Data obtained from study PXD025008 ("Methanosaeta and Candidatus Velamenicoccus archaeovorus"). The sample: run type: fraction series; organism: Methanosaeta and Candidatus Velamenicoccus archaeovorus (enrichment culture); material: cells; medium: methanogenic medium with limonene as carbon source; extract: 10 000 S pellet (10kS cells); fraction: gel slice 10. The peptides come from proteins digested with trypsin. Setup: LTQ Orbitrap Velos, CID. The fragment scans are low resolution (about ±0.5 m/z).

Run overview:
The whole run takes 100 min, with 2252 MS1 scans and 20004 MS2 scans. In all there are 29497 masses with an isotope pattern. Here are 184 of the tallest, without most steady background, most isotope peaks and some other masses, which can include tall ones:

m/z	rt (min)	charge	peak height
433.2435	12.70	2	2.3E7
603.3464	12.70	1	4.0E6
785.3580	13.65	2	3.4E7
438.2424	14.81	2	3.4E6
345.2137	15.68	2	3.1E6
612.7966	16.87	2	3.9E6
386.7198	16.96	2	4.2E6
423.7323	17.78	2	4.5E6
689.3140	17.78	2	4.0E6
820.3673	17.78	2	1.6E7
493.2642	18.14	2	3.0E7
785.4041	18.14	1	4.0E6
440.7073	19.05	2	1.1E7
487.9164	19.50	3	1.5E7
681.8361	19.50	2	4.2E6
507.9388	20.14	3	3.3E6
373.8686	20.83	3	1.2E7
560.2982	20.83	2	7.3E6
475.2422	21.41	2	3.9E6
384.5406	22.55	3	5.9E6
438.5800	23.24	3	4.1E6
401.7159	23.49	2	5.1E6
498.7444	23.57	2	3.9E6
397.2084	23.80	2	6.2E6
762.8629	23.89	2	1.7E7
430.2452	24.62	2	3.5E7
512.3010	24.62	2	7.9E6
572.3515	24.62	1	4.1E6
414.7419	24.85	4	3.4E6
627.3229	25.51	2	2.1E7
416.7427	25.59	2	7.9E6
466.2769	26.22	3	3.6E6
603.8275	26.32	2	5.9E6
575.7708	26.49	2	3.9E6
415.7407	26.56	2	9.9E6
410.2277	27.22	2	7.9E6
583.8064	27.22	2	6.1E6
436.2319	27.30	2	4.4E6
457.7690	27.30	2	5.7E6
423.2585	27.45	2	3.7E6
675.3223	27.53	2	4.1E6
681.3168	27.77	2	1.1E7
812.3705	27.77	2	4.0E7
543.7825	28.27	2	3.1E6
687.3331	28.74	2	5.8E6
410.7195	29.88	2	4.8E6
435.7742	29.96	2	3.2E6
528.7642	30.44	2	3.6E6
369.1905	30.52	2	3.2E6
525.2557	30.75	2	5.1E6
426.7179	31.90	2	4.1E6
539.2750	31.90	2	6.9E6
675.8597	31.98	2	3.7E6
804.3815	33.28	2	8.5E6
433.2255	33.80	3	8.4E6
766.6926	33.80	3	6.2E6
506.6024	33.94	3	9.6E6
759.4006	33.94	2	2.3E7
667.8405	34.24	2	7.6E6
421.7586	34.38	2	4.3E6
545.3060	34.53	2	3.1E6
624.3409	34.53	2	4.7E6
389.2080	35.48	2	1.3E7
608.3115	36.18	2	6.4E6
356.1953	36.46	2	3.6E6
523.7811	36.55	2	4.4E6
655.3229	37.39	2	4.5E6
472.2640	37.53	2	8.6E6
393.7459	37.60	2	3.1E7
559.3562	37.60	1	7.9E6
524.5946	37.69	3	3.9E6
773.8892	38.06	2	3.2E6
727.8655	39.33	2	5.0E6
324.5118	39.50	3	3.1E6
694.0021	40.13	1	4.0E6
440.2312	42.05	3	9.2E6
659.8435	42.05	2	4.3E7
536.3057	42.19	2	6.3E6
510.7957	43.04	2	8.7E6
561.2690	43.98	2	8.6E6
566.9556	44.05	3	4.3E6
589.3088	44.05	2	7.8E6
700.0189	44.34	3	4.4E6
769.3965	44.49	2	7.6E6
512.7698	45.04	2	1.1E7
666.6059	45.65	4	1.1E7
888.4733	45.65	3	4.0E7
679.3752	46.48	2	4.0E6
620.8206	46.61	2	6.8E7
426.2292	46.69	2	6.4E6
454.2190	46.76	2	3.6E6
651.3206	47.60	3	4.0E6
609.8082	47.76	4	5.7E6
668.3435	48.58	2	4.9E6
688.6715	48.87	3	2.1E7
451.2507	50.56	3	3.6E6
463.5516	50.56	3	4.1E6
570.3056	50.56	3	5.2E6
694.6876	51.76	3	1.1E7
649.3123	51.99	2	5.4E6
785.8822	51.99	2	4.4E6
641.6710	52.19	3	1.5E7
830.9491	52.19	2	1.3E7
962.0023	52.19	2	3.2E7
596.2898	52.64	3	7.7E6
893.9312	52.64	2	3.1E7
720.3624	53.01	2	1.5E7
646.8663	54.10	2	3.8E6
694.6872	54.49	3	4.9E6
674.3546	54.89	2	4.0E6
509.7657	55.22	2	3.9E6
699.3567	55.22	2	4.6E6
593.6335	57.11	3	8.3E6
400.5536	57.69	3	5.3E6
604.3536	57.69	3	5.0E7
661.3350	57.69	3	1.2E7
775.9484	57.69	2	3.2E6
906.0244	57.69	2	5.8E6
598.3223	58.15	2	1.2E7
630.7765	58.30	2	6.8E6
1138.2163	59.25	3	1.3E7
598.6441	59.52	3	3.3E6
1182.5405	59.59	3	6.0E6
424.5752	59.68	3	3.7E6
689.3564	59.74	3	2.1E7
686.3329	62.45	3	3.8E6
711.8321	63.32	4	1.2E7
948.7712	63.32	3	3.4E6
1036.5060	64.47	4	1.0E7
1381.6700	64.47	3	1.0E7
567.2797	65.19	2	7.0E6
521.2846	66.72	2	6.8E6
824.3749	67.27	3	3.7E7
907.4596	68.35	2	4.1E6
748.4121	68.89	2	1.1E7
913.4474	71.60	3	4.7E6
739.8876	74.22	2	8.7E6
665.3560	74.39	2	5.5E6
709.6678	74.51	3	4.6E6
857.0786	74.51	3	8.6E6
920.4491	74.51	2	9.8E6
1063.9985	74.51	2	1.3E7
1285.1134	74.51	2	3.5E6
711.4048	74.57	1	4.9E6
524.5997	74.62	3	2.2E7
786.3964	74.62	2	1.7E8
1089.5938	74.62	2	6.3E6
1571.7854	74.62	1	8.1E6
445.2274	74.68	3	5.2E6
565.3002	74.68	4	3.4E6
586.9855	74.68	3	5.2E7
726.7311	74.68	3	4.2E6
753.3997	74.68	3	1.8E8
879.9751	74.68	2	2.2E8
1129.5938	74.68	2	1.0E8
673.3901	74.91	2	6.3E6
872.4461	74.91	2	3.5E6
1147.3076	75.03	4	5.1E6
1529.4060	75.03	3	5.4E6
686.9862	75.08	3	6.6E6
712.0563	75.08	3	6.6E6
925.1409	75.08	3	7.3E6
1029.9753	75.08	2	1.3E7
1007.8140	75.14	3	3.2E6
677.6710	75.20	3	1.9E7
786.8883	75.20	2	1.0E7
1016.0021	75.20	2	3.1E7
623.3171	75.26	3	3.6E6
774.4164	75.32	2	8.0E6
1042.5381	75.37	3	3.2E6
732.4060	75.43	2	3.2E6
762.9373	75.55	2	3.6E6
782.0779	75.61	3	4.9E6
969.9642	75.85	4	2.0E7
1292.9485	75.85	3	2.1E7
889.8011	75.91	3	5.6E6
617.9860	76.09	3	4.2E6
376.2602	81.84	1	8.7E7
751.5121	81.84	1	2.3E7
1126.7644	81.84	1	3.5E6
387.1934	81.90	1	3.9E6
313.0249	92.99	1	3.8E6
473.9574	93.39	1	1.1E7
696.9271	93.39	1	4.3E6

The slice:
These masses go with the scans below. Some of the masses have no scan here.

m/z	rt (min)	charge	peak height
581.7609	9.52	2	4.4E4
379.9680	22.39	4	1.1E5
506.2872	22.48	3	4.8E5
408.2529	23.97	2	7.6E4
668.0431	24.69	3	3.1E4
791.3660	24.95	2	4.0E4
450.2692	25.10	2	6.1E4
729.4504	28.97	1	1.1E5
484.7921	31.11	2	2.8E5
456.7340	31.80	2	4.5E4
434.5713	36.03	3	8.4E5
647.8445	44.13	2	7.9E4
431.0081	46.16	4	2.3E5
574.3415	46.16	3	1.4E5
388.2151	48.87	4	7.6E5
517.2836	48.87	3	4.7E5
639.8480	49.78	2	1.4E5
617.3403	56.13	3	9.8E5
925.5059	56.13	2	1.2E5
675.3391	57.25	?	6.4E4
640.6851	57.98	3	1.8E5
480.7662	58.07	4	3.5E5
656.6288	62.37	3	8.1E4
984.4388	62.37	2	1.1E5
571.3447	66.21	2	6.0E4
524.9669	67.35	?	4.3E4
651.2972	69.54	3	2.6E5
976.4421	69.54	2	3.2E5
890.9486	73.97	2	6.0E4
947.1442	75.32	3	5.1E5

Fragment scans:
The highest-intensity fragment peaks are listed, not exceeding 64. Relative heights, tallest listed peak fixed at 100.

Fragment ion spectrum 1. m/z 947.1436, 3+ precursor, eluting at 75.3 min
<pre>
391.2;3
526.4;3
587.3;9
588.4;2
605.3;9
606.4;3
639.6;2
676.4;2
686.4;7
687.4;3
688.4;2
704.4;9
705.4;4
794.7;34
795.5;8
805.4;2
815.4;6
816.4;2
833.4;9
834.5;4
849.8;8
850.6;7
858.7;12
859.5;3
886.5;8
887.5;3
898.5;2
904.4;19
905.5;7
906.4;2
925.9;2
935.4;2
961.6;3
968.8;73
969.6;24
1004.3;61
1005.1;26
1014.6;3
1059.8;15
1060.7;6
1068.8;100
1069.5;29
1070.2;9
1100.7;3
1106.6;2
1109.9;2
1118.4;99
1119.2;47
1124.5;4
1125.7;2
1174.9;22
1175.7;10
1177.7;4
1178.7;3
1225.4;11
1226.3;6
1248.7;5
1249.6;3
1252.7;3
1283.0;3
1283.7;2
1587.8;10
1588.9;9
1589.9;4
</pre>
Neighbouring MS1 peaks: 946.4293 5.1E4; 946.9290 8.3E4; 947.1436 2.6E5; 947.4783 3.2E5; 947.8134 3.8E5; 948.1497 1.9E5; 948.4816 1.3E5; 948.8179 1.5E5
Fragment ions:
| m/z | ion |
|---|---|
| 526.4 | y4 |
| 1014.6 | y8 |
| 1177.7 | y9 +Y |
| 1248.7 | y10 +A |
| 1587.8 | y13 +PEI |
| 794.7 | y13++ |
| 858.7 | y14++ +Q |
| 968.8 | y16++ +GY |
| 1004.3 | y17++ +A |
| 1068.8 | y18++ +E |
| 1118.4 | y19++ +V |
| 1174.9 | y20++ +L |
| 1225.4 | y21++ +T |
| 391.2 | b4 |
| 605.3 | b6 +TL |
| 704.4 | b7 +V |
| 833.4 | b8 +E |
| 904.4 | b9 +A |
| 961.6 | b10 +G |
| 1124.5 | b11 +Y |
| 1252.7 | b12 +Q |
| 1059.8 | y18-H2O++ |
| 587.3 | b6-H2O |
| 686.4 | b7-H2O |
| 815.4 | b8-H2O |
| 886.5 | b9-H2O |
| 676.4 | a7 |
| 588.4 | b6-H2O isotope |
| 606.4 | b6 isotope |
| 687.4 | b7-H2O isotope |
| 705.4 | b7 isotope |
| 816.4 | b8-H2O isotope |
| 834.5 | b8 isotope |
| 887.5 | b9-H2O isotope |
| 905.5 | b9 isotope |
| 1178.7 | y9 isotope |
| 1249.6 | y10 isotope |
| 1588.9 | y13 isotope |
Best hit: AGFDTLVEAGYQPEIAYFEVLHELK (confidence 99%)

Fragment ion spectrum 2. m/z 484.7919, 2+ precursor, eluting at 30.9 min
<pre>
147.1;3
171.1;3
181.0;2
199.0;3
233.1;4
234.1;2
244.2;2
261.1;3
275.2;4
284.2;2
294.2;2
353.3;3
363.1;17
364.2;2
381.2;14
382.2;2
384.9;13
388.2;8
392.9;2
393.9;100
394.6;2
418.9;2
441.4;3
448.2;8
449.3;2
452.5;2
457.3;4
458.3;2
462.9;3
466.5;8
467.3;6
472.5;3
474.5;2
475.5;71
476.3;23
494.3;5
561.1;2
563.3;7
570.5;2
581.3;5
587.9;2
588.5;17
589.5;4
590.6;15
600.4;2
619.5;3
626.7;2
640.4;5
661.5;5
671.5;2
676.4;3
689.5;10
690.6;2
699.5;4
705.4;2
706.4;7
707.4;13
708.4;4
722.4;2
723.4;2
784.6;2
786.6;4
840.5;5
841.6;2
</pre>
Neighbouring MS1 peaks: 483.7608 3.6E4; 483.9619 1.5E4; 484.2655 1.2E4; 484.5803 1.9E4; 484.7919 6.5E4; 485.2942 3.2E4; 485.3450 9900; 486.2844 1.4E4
Fragment ions: none made
Best hit: no reliable match

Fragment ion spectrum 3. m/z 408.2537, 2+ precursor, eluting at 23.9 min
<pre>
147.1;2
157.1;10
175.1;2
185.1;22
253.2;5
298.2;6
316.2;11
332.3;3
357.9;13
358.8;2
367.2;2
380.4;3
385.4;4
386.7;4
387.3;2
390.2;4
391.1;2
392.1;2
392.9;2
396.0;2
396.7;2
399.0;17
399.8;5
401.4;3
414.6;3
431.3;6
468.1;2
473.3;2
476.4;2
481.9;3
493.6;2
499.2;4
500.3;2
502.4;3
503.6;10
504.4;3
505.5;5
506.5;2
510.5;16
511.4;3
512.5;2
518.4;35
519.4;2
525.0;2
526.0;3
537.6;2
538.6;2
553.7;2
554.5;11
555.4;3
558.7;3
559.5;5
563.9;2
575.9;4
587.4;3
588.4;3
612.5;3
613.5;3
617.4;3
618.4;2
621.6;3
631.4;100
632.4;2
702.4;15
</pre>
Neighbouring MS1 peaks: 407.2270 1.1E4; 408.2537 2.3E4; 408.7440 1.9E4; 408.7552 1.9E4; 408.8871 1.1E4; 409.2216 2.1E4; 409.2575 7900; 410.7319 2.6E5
Fragment ions: none made
Best hit: unassigned

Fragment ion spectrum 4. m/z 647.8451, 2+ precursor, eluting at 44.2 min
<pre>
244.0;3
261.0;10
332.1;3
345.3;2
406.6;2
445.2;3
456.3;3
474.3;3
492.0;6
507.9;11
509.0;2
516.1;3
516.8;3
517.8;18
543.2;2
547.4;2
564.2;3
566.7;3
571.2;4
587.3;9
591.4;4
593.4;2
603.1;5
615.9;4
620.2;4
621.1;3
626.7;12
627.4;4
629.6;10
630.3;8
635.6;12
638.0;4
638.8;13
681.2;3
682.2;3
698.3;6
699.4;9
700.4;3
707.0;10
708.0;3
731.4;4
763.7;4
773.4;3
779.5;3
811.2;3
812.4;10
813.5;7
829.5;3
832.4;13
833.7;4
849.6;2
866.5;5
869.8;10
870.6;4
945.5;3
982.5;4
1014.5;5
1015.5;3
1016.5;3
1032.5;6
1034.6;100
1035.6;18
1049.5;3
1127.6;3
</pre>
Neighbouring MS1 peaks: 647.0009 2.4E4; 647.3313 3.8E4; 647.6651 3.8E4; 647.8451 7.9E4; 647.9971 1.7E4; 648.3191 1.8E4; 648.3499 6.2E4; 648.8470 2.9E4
Fragment ions:
| m/z | ion |
|---|---|
| 345.3 | y3 +LGR |
| 593.4 | y5 +TF |
| 779.5 | y7 +SV |
| 866.5 | y8 +S |
| 1034.6 | y10 +PA |
| 517.8 | y10++ |
| 261.0 | b2 +IM(+15.99) |
| 516.1 | b5 +PAS |
| 603.1 | b6 +S |
| 474.3 | y4-H2O |
| 638.8 | precursor-H2O++ |
| 1035.6 | y10 isotope |
Best hit: IM(+15.99)PASSVTFLGR (confidence 99%)

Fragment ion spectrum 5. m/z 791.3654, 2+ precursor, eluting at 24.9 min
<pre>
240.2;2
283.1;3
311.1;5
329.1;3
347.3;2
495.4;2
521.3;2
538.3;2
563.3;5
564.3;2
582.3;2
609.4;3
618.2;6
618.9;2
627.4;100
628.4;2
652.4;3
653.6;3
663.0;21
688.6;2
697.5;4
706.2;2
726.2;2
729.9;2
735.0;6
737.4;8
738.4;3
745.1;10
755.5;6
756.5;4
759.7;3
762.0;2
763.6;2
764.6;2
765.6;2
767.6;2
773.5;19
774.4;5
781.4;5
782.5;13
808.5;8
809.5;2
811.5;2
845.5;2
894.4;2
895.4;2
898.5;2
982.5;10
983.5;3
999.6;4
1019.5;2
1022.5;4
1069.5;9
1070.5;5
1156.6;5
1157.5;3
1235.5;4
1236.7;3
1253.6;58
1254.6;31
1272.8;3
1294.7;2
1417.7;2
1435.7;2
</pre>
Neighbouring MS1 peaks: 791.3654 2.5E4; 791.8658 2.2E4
Fragment ions:
| m/z | ion |
|---|---|
| 347.3 | y3 +SLK |
| 563.3 | y5 +SE |
| 737.4 | y6 +C(+71.04) |
| 808.5 | y7 +A |
| 982.5 | y8 +C(+71.04) |
| 1069.5 | y9 +S |
| 1156.6 | y10 +S |
| 1253.6 | y11 +P |
| 627.4 | y11++ |
| 663.0 | y12++ +A |
| 735.0 | y14++ +GS |
| 774.4 | b8 |
| 845.5 | b9 +A |
| 1019.5 | b10 +C(+71.04) |
| 1435.7 | b14 |
| 240.2 | b3-H2O |
| 495.4 | b6-H2O |
| 582.3 | b7-H2O |
| 1417.7 | b14-H2O |
| 782.5 | precursor-H2O++ |
| 564.3 | y5 isotope |
| 738.4 | y6 isotope |
| 809.5 | y7 isotope |
| 983.5 | y8 isotope |
| 1070.5 | y9 isotope |
| 1157.5 | y10 isotope |
| 1254.6 | y11 isotope |
Best hit: LGSAPSSC(+71.04)AC(+71.04)SESLK (confidence 99%)

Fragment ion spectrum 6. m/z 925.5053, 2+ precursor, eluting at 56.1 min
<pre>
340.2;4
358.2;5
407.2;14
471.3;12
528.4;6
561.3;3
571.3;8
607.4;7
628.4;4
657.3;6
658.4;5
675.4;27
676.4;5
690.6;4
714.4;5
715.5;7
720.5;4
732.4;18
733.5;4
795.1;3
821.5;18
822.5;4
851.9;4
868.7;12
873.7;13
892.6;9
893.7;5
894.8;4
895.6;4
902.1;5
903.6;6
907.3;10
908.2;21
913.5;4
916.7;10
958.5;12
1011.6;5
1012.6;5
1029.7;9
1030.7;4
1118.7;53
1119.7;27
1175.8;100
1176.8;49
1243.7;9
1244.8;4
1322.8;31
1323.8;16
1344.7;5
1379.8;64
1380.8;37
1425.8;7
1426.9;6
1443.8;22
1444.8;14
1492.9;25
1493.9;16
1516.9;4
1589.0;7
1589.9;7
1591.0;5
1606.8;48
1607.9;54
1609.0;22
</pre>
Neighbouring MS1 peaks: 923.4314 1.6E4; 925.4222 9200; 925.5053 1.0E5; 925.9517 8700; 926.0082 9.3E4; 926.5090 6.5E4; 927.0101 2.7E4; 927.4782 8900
Fragment ions:
| m/z | ion |
|---|---|
| 407.2 | y3 +YPK |
| 607.4 | y5 +TV |
| 720.5 | y6 +L |
| 821.5 | y7 +T |
| 1118.7 | y10 +PSI |
| 1175.8 | y11 +G |
| 1322.8 | y12 +F |
| 1379.8 | y13 +G |
| 690.6 | y13++ |
| 1492.9 | y14 +L |
| 1607.9 | y15 +D |
| 868.7 | y16++ +K |
| 358.2 | b3 +NKD |
| 471.3 | b4 +L |
| 528.4 | b5 +G |
| 675.4 | b6 +F |
| 732.4 | b7 +G |
| 1029.7 | b10 +PSI |
| 1243.7 | b12 +TL |
| 1344.7 | b13 +T |
| 1443.8 | b14 +V |
| 1606.8 | b15 +Y |
| 340.2 | b3-H2O |
| 657.3 | b6-H2O |
| 714.4 | b7-H2O |
| 715.5 | b7-NH3 |
| 1011.6 | b10-H2O |
| 1425.8 | b14-H2O |
| 1589.0 | b15-H2O |
| 916.7 | precursor-H2O++ |
| 676.4 | b6 isotope |
| 733.5 | b7 isotope |
| 822.5 | y7 isotope |
| 1030.7 | b10 isotope |
| 1119.7 | y10 isotope |
| 1176.8 | y11 isotope |
| 1244.8 | b12 isotope |
| 1323.8 | y12 isotope |
| 1380.8 | y13 isotope |
| 1444.8 | b14 isotope |
| 1493.9 | y14 isotope |
| 1609.0 | y15 isotope |
Best hit: NKDLGFGPSITLTVYPK (confidence 99%)

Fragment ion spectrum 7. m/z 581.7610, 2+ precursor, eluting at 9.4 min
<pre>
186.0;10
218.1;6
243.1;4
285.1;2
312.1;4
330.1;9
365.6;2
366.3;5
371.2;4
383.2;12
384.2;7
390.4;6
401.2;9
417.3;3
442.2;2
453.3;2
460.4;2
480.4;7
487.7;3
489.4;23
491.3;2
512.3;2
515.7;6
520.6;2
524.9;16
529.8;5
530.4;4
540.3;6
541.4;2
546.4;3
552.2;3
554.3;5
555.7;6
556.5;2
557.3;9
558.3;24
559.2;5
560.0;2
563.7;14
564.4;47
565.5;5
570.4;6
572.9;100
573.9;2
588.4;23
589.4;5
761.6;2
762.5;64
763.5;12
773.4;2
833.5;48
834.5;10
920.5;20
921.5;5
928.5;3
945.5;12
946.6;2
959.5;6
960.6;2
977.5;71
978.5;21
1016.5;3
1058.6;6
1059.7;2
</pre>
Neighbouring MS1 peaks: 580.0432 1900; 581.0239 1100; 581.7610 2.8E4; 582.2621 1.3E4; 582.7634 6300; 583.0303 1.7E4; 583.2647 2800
Fragment ions:
| m/z | ion |
|---|---|
| 218.1 | y2 +AK |
| 390.4 | y4 +GD |
| 491.3 | y5 +T |
| 588.4 | y6 +P |
| 762.5 | y7 +C(+71.04) |
| 833.5 | y8 +A |
| 417.3 | y8++ |
| 920.5 | y9 +S |
| 977.5 | y10 +G |
| 489.4 | y10++ |
| 524.9 | y11++ +A |
| 186.0 | b2 +NA |
| 243.1 | b3 +G |
| 330.1 | b4 +S |
| 401.2 | b5 +A |
| 773.4 | b8 +C(+71.04)PT |
| 945.5 | b10 +GD |
| 1016.5 | b11 +A |
| 570.4 | y6-H2O |
| 959.5 | y10-H2O |
| 312.1 | b4-H2O |
| 383.2 | b5-H2O |
| 557.3 | b6-H2O |
| 558.3 | b6-NH3 |
| 928.5 | b10-NH3 |
| 572.9 | precursor-H2O++ |
| 559.2 | b6-NH3 isotope |
| 589.4 | y6 isotope |
| 763.5 | y7 isotope |
| 834.5 | y8 isotope |
| 921.5 | y9 isotope |
| 946.6 | b10 isotope |
| 960.6 | y10-H2O isotope |
| 978.5 | y10 isotope |
Best hit: NAGSAC(+71.04)PTGDAK (confidence 99%)

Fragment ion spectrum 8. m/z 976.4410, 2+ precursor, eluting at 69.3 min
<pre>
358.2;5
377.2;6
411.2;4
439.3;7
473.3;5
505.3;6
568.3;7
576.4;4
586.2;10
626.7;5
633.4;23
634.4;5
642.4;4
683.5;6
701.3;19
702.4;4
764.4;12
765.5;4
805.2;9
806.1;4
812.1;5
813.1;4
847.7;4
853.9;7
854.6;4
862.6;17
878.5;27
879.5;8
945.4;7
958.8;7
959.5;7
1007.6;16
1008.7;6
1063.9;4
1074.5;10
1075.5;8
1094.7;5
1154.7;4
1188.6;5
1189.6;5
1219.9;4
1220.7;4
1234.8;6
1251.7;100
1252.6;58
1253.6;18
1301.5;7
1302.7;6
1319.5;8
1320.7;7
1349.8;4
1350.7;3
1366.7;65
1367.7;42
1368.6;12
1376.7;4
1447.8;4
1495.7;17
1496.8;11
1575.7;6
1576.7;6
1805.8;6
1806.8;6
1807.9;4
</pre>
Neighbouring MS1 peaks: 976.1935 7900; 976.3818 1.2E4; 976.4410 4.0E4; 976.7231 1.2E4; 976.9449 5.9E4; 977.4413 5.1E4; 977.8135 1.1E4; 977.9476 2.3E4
Fragment ions:
| m/z | ion |
|---|---|
| 377.2 | y3 +MVK |
| 505.3 | y4 +Q |
| 576.4 | y5 +A |
| 633.4 | y6 +G |
| 764.4 | y7 +M |
| 878.5 | y8 +N |
| 1007.6 | y9 +E |
| 1251.7 | y11 +PF |
| 1366.7 | y12 +D |
| 1495.7 | y13 +E |
| 805.2 | y14++ +L |
| 862.6 | y15++ +D |
| 586.2 | b5 |
| 701.3 | b6 +D |
| 945.4 | b8 +PF |
| 1074.5 | b9 +E |
| 1188.6 | b10 +N |
| 1319.5 | b11 +M |
| 1376.7 | b12 +G |
| 1447.8 | b13 +A |
| 1575.7 | b14 +Q |
| 439.3 | b4-H2O |
| 568.3 | b5-H2O |
| 1301.5 | b11-H2O |
| 634.4 | y6 isotope |
| 702.4 | b6 isotope |
| 765.5 | y7 isotope |
| 879.5 | y8 isotope |
| 1008.7 | y9 isotope |
| 1075.5 | b9 isotope |
| 1189.6 | b10 isotope |
| 1252.6 | y11 isotope |
| 1320.7 | b11 isotope |
| 1367.7 | y12 isotope |
| 1496.8 | y13 isotope |
| 1576.7 | b14 isotope |
Best hit: EVDLEDPFENMGAQMVK (confidence 99%)

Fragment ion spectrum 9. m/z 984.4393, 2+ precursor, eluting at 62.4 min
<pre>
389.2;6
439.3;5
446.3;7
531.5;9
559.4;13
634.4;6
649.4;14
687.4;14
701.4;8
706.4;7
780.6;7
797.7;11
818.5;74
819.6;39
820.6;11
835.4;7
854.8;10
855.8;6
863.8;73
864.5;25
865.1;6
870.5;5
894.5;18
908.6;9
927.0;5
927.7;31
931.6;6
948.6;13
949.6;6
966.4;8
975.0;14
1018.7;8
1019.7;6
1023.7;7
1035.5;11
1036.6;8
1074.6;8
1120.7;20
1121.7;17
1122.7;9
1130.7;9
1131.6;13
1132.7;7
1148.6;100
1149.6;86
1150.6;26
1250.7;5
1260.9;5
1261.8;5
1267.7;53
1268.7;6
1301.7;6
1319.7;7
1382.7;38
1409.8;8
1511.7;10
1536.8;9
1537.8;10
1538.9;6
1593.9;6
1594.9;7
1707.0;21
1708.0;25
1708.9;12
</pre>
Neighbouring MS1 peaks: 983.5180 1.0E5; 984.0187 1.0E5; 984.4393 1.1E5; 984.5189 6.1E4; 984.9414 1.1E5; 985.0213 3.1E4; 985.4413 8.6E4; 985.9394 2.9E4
Compared with scan 8, the neutral mass is about 16.00 Da heavier. The peaks in common include scan 8's b6, b9 and b11. Shifted by that mass: that scan's y6 to 649.4, y8 to 894.5, y9 to 1023.7, y11 to 1267.7, y12 to 1382.7.
Fragment ions:
| m/z | ion |
|---|---|
| 649.4 | y6 |
| 894.5 | y8 +NM |
| 1023.7 | y9 +E |
| 1267.7 | y11 +PF |
| 634.4 | y11++ |
| 1382.7 | y12 +D |
| 1511.7 | y13 +E |
| 870.5 | y15++ +DL |
| 701.4 | b6 |
| 1074.6 | b9 +PFE |
| 1319.7 | b11 +NM |
| 1250.7 | y11-NH3 |
| 439.3 | b4-H2O |
| 1301.7 | b11-H2O |
| 1268.7 | y11 isotope |
Best hit: EVDLEDPFENMGAQM(+15.99)VK (confidence 98%)

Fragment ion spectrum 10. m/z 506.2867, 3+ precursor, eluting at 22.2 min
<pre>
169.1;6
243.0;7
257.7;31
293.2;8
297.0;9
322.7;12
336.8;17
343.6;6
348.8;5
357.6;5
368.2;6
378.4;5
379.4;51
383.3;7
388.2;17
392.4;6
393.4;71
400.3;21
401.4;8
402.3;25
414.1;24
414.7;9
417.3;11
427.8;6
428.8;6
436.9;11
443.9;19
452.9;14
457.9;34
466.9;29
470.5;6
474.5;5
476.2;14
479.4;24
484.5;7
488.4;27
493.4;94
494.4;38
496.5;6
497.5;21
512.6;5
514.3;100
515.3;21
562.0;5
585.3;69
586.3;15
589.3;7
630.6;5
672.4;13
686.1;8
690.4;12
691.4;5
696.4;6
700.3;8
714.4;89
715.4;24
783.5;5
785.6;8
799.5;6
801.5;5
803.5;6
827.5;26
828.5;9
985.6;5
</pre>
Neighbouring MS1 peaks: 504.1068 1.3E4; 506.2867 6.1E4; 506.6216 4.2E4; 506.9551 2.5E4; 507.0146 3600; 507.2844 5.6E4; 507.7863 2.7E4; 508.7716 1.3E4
Fragment ions:
| m/z | ion |
|---|---|
| 417.3 | y4 |
| 514.3 | y5 +P |
| 257.7 | y5++ |
| 585.3 | y6 +A |
| 293.2 | y6++ |
| 714.4 | y7 +E |
| 357.6 | y7++ |
| 827.5 | y8 +I |
| 414.1 | y8++ |
| 562.0 | y11++ +VPV |
| 690.4 | b6 |
| 803.5 | b7 +I |
| 402.3 | b7++ |
| 466.9 | b8++ +E |
| 686.1 | b13++ |
| 696.4 | y7-H2O |
| 348.8 | y7-H2O++ |
| 476.2 | b4-H2O |
| 672.4 | b6-H2O |
| 785.6 | b7-H2O |
| 393.4 | b7-H2O++ |
| 493.4 | b9-H2O++ |
| 457.9 | b13+++ or b8-H2O++ |
| 515.3 | y5 isotope |
| 691.4 | b6 isotope |
| 715.4 | y7 isotope |
| 828.5 | y8 isotope |
Best hit: EKHVPVIEAPAQAK (confidence 99%)

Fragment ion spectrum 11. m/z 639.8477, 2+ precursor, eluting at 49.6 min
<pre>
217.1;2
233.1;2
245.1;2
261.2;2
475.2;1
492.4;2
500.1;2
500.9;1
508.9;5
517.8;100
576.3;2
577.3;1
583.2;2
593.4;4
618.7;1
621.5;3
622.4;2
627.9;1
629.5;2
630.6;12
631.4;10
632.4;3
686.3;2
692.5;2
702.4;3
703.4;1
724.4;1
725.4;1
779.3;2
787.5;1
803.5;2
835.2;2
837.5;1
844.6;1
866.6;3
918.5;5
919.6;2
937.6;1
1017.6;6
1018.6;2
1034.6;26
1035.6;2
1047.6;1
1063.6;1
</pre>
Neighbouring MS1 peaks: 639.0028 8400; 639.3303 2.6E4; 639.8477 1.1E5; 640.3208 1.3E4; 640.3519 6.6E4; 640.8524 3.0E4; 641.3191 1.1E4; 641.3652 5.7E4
Compared with scan 4, this peptide measures about 15.99 Da lighter. Recurring here: scan 4's y5, y7, y8, y10 and y10++. Shifted by that mass: that scan's b2 to 245.1, b5 to 500.1.
Fragment ions:
| m/z | ion |
|---|---|
| 593.4 | y5 |
| 779.3 | y7 +SV |
| 866.6 | y8 +S |
| 1034.6 | y10 +PA |
| 517.8 | y10++ |
| 245.1 | b2 +IM |
| 500.1 | b5 +PAS |
| 1017.6 | y10-NH3 |
| 508.9 | y10-H2O++ |
| 630.6 | precursor-H2O++ |
| 1018.6 | y10-NH3 isotope |
| 1035.6 | y10 isotope |
Best hit: IMPASSVTFLGR (confidence 99%)

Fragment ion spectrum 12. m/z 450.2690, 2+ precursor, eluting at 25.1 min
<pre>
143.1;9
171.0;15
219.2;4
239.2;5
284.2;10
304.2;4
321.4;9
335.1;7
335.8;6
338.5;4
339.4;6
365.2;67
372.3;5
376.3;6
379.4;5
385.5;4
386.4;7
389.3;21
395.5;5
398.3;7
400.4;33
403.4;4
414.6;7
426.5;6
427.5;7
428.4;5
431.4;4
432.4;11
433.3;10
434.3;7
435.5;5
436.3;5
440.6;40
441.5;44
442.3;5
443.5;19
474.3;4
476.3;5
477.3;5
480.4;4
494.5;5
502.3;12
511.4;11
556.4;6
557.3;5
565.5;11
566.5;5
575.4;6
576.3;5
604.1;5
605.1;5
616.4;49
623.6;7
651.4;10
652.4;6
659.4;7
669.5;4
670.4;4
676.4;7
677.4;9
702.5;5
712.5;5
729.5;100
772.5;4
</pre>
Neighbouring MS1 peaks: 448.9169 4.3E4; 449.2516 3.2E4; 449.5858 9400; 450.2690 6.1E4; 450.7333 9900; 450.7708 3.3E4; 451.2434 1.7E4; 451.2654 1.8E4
Fragment ions:
| m/z | ion |
|---|---|
| 389.3 | y3 +NQK |
| 502.3 | y4 +L |
| 616.4 | y5 +N |
| 729.5 | y6 +I |
| 365.2 | y6++ |
| 171.0 | b2 +AV |
| 284.2 | b3 +I |
| 398.3 | b4 +N |
| 511.4 | b5 +L |
| 372.3 | y3-NH3 |
| 143.1 | a2 |
| 441.5 | precursor-H2O++ |
Best hit: AVINLNQK (confidence 95%)

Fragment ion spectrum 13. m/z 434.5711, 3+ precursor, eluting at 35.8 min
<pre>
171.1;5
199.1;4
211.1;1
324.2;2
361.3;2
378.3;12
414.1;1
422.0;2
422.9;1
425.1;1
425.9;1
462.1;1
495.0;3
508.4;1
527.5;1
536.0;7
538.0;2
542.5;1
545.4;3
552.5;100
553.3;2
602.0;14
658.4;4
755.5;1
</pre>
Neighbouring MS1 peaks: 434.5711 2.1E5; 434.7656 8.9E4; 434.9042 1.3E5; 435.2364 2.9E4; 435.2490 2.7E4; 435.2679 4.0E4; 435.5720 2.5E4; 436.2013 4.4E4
Fragment ions:
| m/z | ion |
|---|---|
| 495.0 | y8++ |
| 552.5 | y9++ +D |
| 602.0 | y10++ +V |
| 199.1 | b2 +VV |
| 658.4 | b6 |
| 171.1 | a2 |
Best hit: VVDMNVEALRR (confidence 80%)

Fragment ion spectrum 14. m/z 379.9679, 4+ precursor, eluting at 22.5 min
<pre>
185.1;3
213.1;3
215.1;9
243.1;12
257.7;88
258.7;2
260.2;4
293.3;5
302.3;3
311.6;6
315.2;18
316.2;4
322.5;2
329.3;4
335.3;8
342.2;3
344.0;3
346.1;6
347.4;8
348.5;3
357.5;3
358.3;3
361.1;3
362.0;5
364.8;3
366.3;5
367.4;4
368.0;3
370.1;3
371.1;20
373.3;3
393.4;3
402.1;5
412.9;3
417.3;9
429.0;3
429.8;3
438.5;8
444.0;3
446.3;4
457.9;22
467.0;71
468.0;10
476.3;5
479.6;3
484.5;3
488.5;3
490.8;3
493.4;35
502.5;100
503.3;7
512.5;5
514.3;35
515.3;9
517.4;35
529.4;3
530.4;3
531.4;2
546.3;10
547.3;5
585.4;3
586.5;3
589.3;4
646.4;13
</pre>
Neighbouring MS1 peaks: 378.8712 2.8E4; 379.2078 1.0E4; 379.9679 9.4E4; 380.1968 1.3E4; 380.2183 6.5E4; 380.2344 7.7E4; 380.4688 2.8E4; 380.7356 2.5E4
Same neutral mass as scan 10, at another charge and at about the same time. Recurring here: scan 10's b8++, y4, y5 and y5++.
Fragment ions:
| m/z | ion |
|---|---|
| 346.1 | y3 +QAK |
| 417.3 | y4 +A |
| 514.3 | y5 +P |
| 257.7 | y5++ |
| 467.0 | b8++ |
| 502.5 | b9++ +A |
| 335.3 | b9+++ |
| 493.4 | b9-H2O++ |
| 515.3 | y5 isotope |
Best hit: EKHVPVIEAPAQAK (confidence 98%)

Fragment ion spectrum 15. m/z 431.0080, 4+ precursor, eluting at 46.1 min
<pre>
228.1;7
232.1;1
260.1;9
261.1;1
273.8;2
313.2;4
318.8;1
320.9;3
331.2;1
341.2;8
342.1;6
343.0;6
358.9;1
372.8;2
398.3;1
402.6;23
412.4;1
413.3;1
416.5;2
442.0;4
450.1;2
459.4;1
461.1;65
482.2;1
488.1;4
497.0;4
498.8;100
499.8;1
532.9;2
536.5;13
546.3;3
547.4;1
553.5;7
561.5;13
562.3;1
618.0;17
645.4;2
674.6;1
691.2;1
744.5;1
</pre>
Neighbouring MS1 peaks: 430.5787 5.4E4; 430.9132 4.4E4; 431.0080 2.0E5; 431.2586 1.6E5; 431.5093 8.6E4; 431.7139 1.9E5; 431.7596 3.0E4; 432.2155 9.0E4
Fragment ions:
| m/z | ion |
|---|---|
| 260.1 | y2 +IK |
| 442.0 | y12+++ |
| 461.1 | y13+++ +G |
| 498.8 | y14+++ +I |
| 536.5 | y15+++ +I |
| 228.1 | b3 +GGI |
| 341.2 | b4 +I |
| 313.2 | a4 |
Best hit: GGIIGGHLFVAKPVDIK (confidence 90%)

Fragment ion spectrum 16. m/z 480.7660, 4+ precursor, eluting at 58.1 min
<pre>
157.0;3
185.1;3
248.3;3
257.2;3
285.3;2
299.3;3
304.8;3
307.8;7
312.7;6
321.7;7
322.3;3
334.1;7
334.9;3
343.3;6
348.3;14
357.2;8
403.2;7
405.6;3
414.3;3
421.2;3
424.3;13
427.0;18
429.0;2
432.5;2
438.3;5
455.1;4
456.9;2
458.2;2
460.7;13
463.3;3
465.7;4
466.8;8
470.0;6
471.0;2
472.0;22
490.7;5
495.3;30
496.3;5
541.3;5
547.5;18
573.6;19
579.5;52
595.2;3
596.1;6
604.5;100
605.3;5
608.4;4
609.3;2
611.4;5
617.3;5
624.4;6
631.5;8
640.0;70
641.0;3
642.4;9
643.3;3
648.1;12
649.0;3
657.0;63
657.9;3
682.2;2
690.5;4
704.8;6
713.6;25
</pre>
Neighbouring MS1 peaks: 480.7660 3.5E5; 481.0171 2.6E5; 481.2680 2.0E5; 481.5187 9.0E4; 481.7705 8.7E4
Fragment ions:
| m/z | ion |
|---|---|
| 424.3 | y3 +NYK |
| 495.3 | y4 +A |
| 608.4 | y5 +L |
| 547.5 | y9++ |
| 604.5 | y10++ +N |
| 640.0 | y11++ +A |
| 460.7 | y12+++ +T |
| 579.5 | y15+++ +KDL |
| 185.1 | b2 +AL |
| 541.3 | b5 +KDL |
| 642.4 | b6 +T |
| 657.0 | b12++ |
| 573.6 | y15-H2O+++ |
| 648.1 | b12-H2O++ |
| 285.3 | a3 |
| 357.2 | b7++ or b10+++ |
| 427.0 | y7++ or y11+++ |
| 713.6 | b13++ or b7 |
| 496.3 | y4 isotope |
| 643.3 | b6 isotope |
Best hit: ALKDLTANLKDELANYK (confidence 99%)

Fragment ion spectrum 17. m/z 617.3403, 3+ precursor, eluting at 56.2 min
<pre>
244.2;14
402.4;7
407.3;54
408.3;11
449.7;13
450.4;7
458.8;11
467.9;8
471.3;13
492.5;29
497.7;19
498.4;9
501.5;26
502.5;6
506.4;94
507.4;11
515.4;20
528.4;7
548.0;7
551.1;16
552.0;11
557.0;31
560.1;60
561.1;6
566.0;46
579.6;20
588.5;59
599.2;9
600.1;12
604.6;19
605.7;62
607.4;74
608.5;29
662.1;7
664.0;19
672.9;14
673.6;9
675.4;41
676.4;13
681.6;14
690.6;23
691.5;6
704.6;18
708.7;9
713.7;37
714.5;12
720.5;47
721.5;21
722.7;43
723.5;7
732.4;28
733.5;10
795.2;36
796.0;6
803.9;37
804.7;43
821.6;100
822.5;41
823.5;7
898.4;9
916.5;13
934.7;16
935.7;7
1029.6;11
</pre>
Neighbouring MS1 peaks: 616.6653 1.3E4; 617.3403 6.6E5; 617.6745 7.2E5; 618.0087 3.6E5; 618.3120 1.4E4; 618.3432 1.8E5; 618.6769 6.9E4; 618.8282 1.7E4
The same neutral mass as scan 6, in a different charge state and at about the same time. Recurring here: that scan's b6, b7, b10, y3, y5, y6, y7 and y13++.
Fragment ions:
| m/z | ion |
|---|---|
| 244.2 | y2 +PK |
| 407.3 | y3 +Y |
| 506.4 | y4 +V |
| 607.4 | y5 +T |
| 720.5 | y6 +L |
| 821.6 | y7 +T |
| 934.7 | y8 +I |
| 467.9 | y8++ |
| 560.1 | y10++ +PS |
| 588.5 | y11++ +G |
| 662.1 | y12++ +F |
| 690.6 | y13++ +G |
| 804.7 | y15++ +DL |
| 471.3 | b4 |
| 528.4 | b5 +G |
| 675.4 | b6 +F |
| 732.4 | b7 +G |
| 916.5 | b9 +PS |
| 1029.6 | b10 +I |
| 515.4 | b10++ |
| 566.0 | b11++ +T |
| 672.9 | b13++ +LT |
| 722.7 | b14++ +V |
| 803.9 | b15++ +Y |
| 551.1 | y10-H2O++ |
| 681.6 | y13-H2O++ |
| 557.0 | b11-H2O++ |
| 664.0 | b13-H2O++ |
| 713.7 | b14-H2O++ |
| 458.8 | b9++ or y8-H2O++ |
| 579.6 | y11-H2O++ or y16+++ |
| 408.3 | y3 isotope |
| 507.4 | y4 isotope |
| 608.5 | y5 isotope |
| 676.4 | b6 isotope |
| 721.5 | y6 isotope |
| 733.5 | b7 isotope |
| 822.5 | y7 isotope |
| 935.7 | y8 isotope |
Best hit: NKDLGFGPSITLTVYPK (confidence 99%)

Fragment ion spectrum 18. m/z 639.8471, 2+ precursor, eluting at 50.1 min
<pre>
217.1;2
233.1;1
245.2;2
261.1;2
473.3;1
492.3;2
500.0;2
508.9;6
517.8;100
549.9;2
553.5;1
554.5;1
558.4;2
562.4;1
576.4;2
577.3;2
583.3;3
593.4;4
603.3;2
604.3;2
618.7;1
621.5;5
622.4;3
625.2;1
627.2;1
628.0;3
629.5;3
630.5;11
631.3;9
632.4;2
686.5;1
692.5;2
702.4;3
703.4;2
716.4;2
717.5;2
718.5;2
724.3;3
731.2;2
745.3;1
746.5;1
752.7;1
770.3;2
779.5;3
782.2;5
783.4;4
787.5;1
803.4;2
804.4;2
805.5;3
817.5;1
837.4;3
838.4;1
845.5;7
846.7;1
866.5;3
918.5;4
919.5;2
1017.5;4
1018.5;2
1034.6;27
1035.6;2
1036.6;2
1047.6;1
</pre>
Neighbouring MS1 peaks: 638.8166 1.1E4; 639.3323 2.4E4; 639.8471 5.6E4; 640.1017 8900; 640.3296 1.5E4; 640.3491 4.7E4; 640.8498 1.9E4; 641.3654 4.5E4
Same precursor as scan 11 and at about the same time. Recurring here: scan 11's b2, y5, y7, y8, y10 and y10++.
Fragment ions:
| m/z | ion |
|---|---|
| 593.4 | y5 |
| 779.5 | y7 +SV |
| 866.5 | y8 +S |
| 1034.6 | y10 +PA |
| 517.8 | y10++ |
| 583.3 | y11++ +M |
| 245.2 | b2 +IM |
| 1017.5 | y10-NH3 |
| 630.5 | precursor-H2O++ |
| 1018.5 | y10-NH3 isotope |
| 1035.6 | y10 isotope |
Best hit: IMPASSVTFLGR (confidence 99%)

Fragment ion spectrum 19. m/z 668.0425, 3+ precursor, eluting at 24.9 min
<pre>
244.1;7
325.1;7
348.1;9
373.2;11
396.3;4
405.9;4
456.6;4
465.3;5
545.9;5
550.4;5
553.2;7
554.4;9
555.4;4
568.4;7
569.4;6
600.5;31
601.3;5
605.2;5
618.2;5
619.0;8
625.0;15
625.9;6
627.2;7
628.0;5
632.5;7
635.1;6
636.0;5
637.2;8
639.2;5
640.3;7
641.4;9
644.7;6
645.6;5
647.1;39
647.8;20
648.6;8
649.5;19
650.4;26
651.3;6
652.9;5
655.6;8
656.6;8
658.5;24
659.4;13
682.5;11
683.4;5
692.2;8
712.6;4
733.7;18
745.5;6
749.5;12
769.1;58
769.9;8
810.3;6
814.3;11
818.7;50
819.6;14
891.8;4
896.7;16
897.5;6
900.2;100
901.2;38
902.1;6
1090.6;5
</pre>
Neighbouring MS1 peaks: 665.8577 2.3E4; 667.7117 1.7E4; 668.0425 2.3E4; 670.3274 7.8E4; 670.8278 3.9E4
Fragment ions:
| m/z | ion |
|---|---|
| 244.1 | y2 +PK |
| 682.5 | y6 |
| 733.7 | y13++ |
| 769.1 | y14++ +A |
| 818.7 | y15++ +V |
| 900.2 | y16++ +Y |
| 600.5 | y16+++ |
| 465.3 | b4 |
| 348.1 | b3-H2O |
| 683.4 | y6 isotope |
Best hit: TTYVAEVELGKKPGQRPK picked at isotope +1 (confidence 99%)

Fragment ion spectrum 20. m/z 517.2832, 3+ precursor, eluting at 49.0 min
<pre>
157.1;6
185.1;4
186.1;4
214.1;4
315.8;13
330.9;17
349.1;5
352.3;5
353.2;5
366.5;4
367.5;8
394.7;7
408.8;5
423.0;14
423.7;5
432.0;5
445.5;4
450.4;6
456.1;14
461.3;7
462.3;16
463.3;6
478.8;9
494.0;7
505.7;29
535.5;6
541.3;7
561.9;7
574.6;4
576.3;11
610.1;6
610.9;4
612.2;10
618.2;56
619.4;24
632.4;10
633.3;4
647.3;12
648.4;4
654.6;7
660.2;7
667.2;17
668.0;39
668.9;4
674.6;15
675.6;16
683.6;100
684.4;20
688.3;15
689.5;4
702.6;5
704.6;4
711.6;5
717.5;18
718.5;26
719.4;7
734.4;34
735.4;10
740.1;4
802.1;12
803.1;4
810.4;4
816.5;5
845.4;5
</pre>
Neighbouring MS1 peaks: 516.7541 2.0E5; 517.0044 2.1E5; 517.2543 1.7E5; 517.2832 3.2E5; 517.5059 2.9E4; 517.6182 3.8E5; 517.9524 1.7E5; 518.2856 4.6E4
Fragment ions:
| m/z | ion |
|---|---|
| 461.3 | y3 +WKK |
| 576.3 | y4 +D |
| 647.3 | y5 +A |
| 734.4 | y6 +S |
| 505.7 | y8++ +FQ |
| 561.9 | y9++ +L |
| 619.4 | y10++ +D |
| 683.6 | y11++ +K |
| 456.1 | y11+++ |
| 740.1 | y12++ +I |
| 185.1 | b2 +AI |
| 541.3 | b5 +KDL |
| 688.3 | b6 +F |
| 816.5 | b7 +Q |
| 408.8 | b7++ |
| 478.8 | b9-H2O++ |
| 648.4 | y5 isotope |
| 689.5 | b6 isotope |
| 735.4 | y6 isotope |
Best hit: AIKDLFQSADWKK (confidence 99%)

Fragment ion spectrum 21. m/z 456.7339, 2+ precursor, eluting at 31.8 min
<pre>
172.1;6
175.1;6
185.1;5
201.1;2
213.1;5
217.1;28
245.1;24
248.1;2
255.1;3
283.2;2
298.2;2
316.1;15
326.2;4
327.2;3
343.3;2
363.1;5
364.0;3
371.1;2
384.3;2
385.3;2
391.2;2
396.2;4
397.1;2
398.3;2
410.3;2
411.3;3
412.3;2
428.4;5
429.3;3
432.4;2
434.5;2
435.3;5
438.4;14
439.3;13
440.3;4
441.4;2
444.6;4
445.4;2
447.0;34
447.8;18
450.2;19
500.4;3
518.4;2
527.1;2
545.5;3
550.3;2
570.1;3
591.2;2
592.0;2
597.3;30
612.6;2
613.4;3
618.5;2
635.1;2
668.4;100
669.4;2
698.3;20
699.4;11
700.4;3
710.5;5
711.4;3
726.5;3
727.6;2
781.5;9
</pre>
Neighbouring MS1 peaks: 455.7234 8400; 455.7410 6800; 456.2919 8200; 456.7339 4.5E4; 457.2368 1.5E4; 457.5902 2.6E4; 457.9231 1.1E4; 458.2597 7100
Fragment ions:
| m/z | ion |
|---|---|
| 175.1 | y1 +R |
| 363.1 | y3 +ST |
| 450.2 | y4 +S |
| 597.3 | y5 +F |
| 668.4 | y6 +A |
| 781.5 | y7 +I |
| 245.1 | b2 +MI |
| 316.1 | b3 +A |
| 550.3 | b5 +FS |
| 217.1 | a2 |
| 669.4 | y6 isotope |
Best hit: MIAFSSTR (confidence 95%)

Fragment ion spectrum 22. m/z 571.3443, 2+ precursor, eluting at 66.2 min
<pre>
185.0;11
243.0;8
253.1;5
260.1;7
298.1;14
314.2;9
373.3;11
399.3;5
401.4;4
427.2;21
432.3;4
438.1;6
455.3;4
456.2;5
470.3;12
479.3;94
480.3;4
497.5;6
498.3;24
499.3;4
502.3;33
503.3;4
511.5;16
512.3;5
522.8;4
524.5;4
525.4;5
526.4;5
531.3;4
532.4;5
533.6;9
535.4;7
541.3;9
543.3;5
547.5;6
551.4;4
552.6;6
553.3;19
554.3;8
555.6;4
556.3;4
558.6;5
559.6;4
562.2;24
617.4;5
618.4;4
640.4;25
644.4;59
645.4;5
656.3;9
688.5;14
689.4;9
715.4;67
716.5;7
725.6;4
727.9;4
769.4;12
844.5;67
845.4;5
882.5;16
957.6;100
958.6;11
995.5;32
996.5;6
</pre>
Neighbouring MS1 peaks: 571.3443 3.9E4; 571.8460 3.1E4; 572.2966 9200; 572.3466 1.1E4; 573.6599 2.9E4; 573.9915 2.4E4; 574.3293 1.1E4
Fragment ions:
| m/z | ion |
|---|---|
| 260.1 | y2 +LK |
| 373.3 | y3 +L |
| 502.3 | y4 +E |
| 644.4 | y6 +AA |
| 715.4 | y7 +A |
| 844.5 | y8 +E |
| 957.6 | y9 +L |
| 479.3 | y9++ |
| 185.0 | b2 +AI |
| 298.1 | b3 +L |
| 427.2 | b4 +E |
| 498.3 | b5 +A |
| 640.4 | b7 +AA |
| 769.4 | b8 +E |
| 882.5 | b9 +L |
| 995.5 | b10 +L |
| 556.3 | y5-NH3 |
| 551.4 | b6-H2O |
| 399.3 | a4 |
| 541.3 | a6 |
| 470.3 | a5 or y9-H2O++ |
| 562.2 | precursor-H2O++ |
| 499.3 | b5 isotope |
| 503.3 | y4 isotope |
| 645.4 | y6 isotope |
| 716.5 | y7 isotope |
| 845.4 | y8 isotope |
| 958.6 | y9 isotope |
| 996.5 | b10 isotope |
Best hit: AILEAAAELLK (confidence 99%)

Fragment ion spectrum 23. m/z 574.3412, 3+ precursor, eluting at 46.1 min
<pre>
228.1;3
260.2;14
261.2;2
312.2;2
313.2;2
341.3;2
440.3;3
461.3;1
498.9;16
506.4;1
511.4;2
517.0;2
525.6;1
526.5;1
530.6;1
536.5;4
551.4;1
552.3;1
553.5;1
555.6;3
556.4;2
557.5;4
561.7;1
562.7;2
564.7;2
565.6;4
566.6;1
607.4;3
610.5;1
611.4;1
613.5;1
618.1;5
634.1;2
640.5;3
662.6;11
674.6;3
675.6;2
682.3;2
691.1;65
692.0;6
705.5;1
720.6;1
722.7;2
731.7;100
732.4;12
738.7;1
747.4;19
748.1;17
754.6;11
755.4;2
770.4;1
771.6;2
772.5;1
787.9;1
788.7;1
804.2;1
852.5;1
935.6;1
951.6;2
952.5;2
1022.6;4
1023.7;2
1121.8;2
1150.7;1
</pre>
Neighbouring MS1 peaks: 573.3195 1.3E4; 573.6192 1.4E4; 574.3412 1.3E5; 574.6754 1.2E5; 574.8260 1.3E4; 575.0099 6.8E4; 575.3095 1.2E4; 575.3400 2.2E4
Same neutral mass as scan 15, at another charge and at about the same time. Recurring here: scan 15's b3, b4, y2, y14+++ and y15+++.
Fragment ions:
| m/z | ion |
|---|---|
| 260.2 | y2 +IK |
| 565.6 | y10++ |
| 634.1 | y11++ +H |
| 662.6 | y12++ +G |
| 691.1 | y13++ +G |
| 747.4 | y14++ +I |
| 498.9 | y14+++ |
| 536.5 | y15+++ +I |
| 555.6 | y16+++ +G |
| 228.1 | b3 +GGI |
| 341.3 | b4 +I |
| 1022.6 | b11 |
| 731.7 | b15++ |
| 1023.7 | b11 isotope |
Best hit: GGIIGGHLFVAKPVDIK (confidence 99%)

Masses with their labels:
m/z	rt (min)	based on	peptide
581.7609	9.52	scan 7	NAGSAC(+71.04)PTGDAK
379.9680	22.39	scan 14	EKHVPVIEAPAQAK
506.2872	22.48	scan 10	EKHVPVIEAPAQAK
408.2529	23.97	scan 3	unknown
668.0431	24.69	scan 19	TTYVAEVELGKKPGQRPK picked at isotope +1
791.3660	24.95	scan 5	LGSAPSSC(+71.04)AC(+71.04)SESLK
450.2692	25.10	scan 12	AVINLNQK
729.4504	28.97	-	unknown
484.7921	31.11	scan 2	unknown
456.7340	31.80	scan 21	MIAFSSTR
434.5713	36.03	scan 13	VVDMNVEALRR (uncertain)
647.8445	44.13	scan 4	IM(+15.99)PASSVTFLGR
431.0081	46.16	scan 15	GGIIGGHLFVAKPVDIK
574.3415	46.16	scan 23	GGIIGGHLFVAKPVDIK
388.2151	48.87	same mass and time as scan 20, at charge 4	AIKDLFQSADWKK
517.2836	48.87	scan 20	AIKDLFQSADWKK
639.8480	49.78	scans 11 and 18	IMPASSVTFLGR
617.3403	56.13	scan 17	NKDLGFGPSITLTVYPK
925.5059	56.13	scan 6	NKDLGFGPSITLTVYPK
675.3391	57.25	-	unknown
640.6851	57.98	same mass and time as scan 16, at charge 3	ALKDLTANLKDELANYK
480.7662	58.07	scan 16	ALKDLTANLKDELANYK
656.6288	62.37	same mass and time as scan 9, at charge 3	EVDLEDPFENMGAQM(+15.99)VK
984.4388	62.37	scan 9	EVDLEDPFENMGAQM(+15.99)VK
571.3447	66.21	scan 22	AILEAAAELLK
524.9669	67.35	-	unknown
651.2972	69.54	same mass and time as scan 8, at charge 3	EVDLEDPFENMGAQMVK
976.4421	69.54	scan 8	EVDLEDPFENMGAQMVK
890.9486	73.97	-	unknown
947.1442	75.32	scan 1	AGFDTLVEAGYQPEIAYFEVLHELK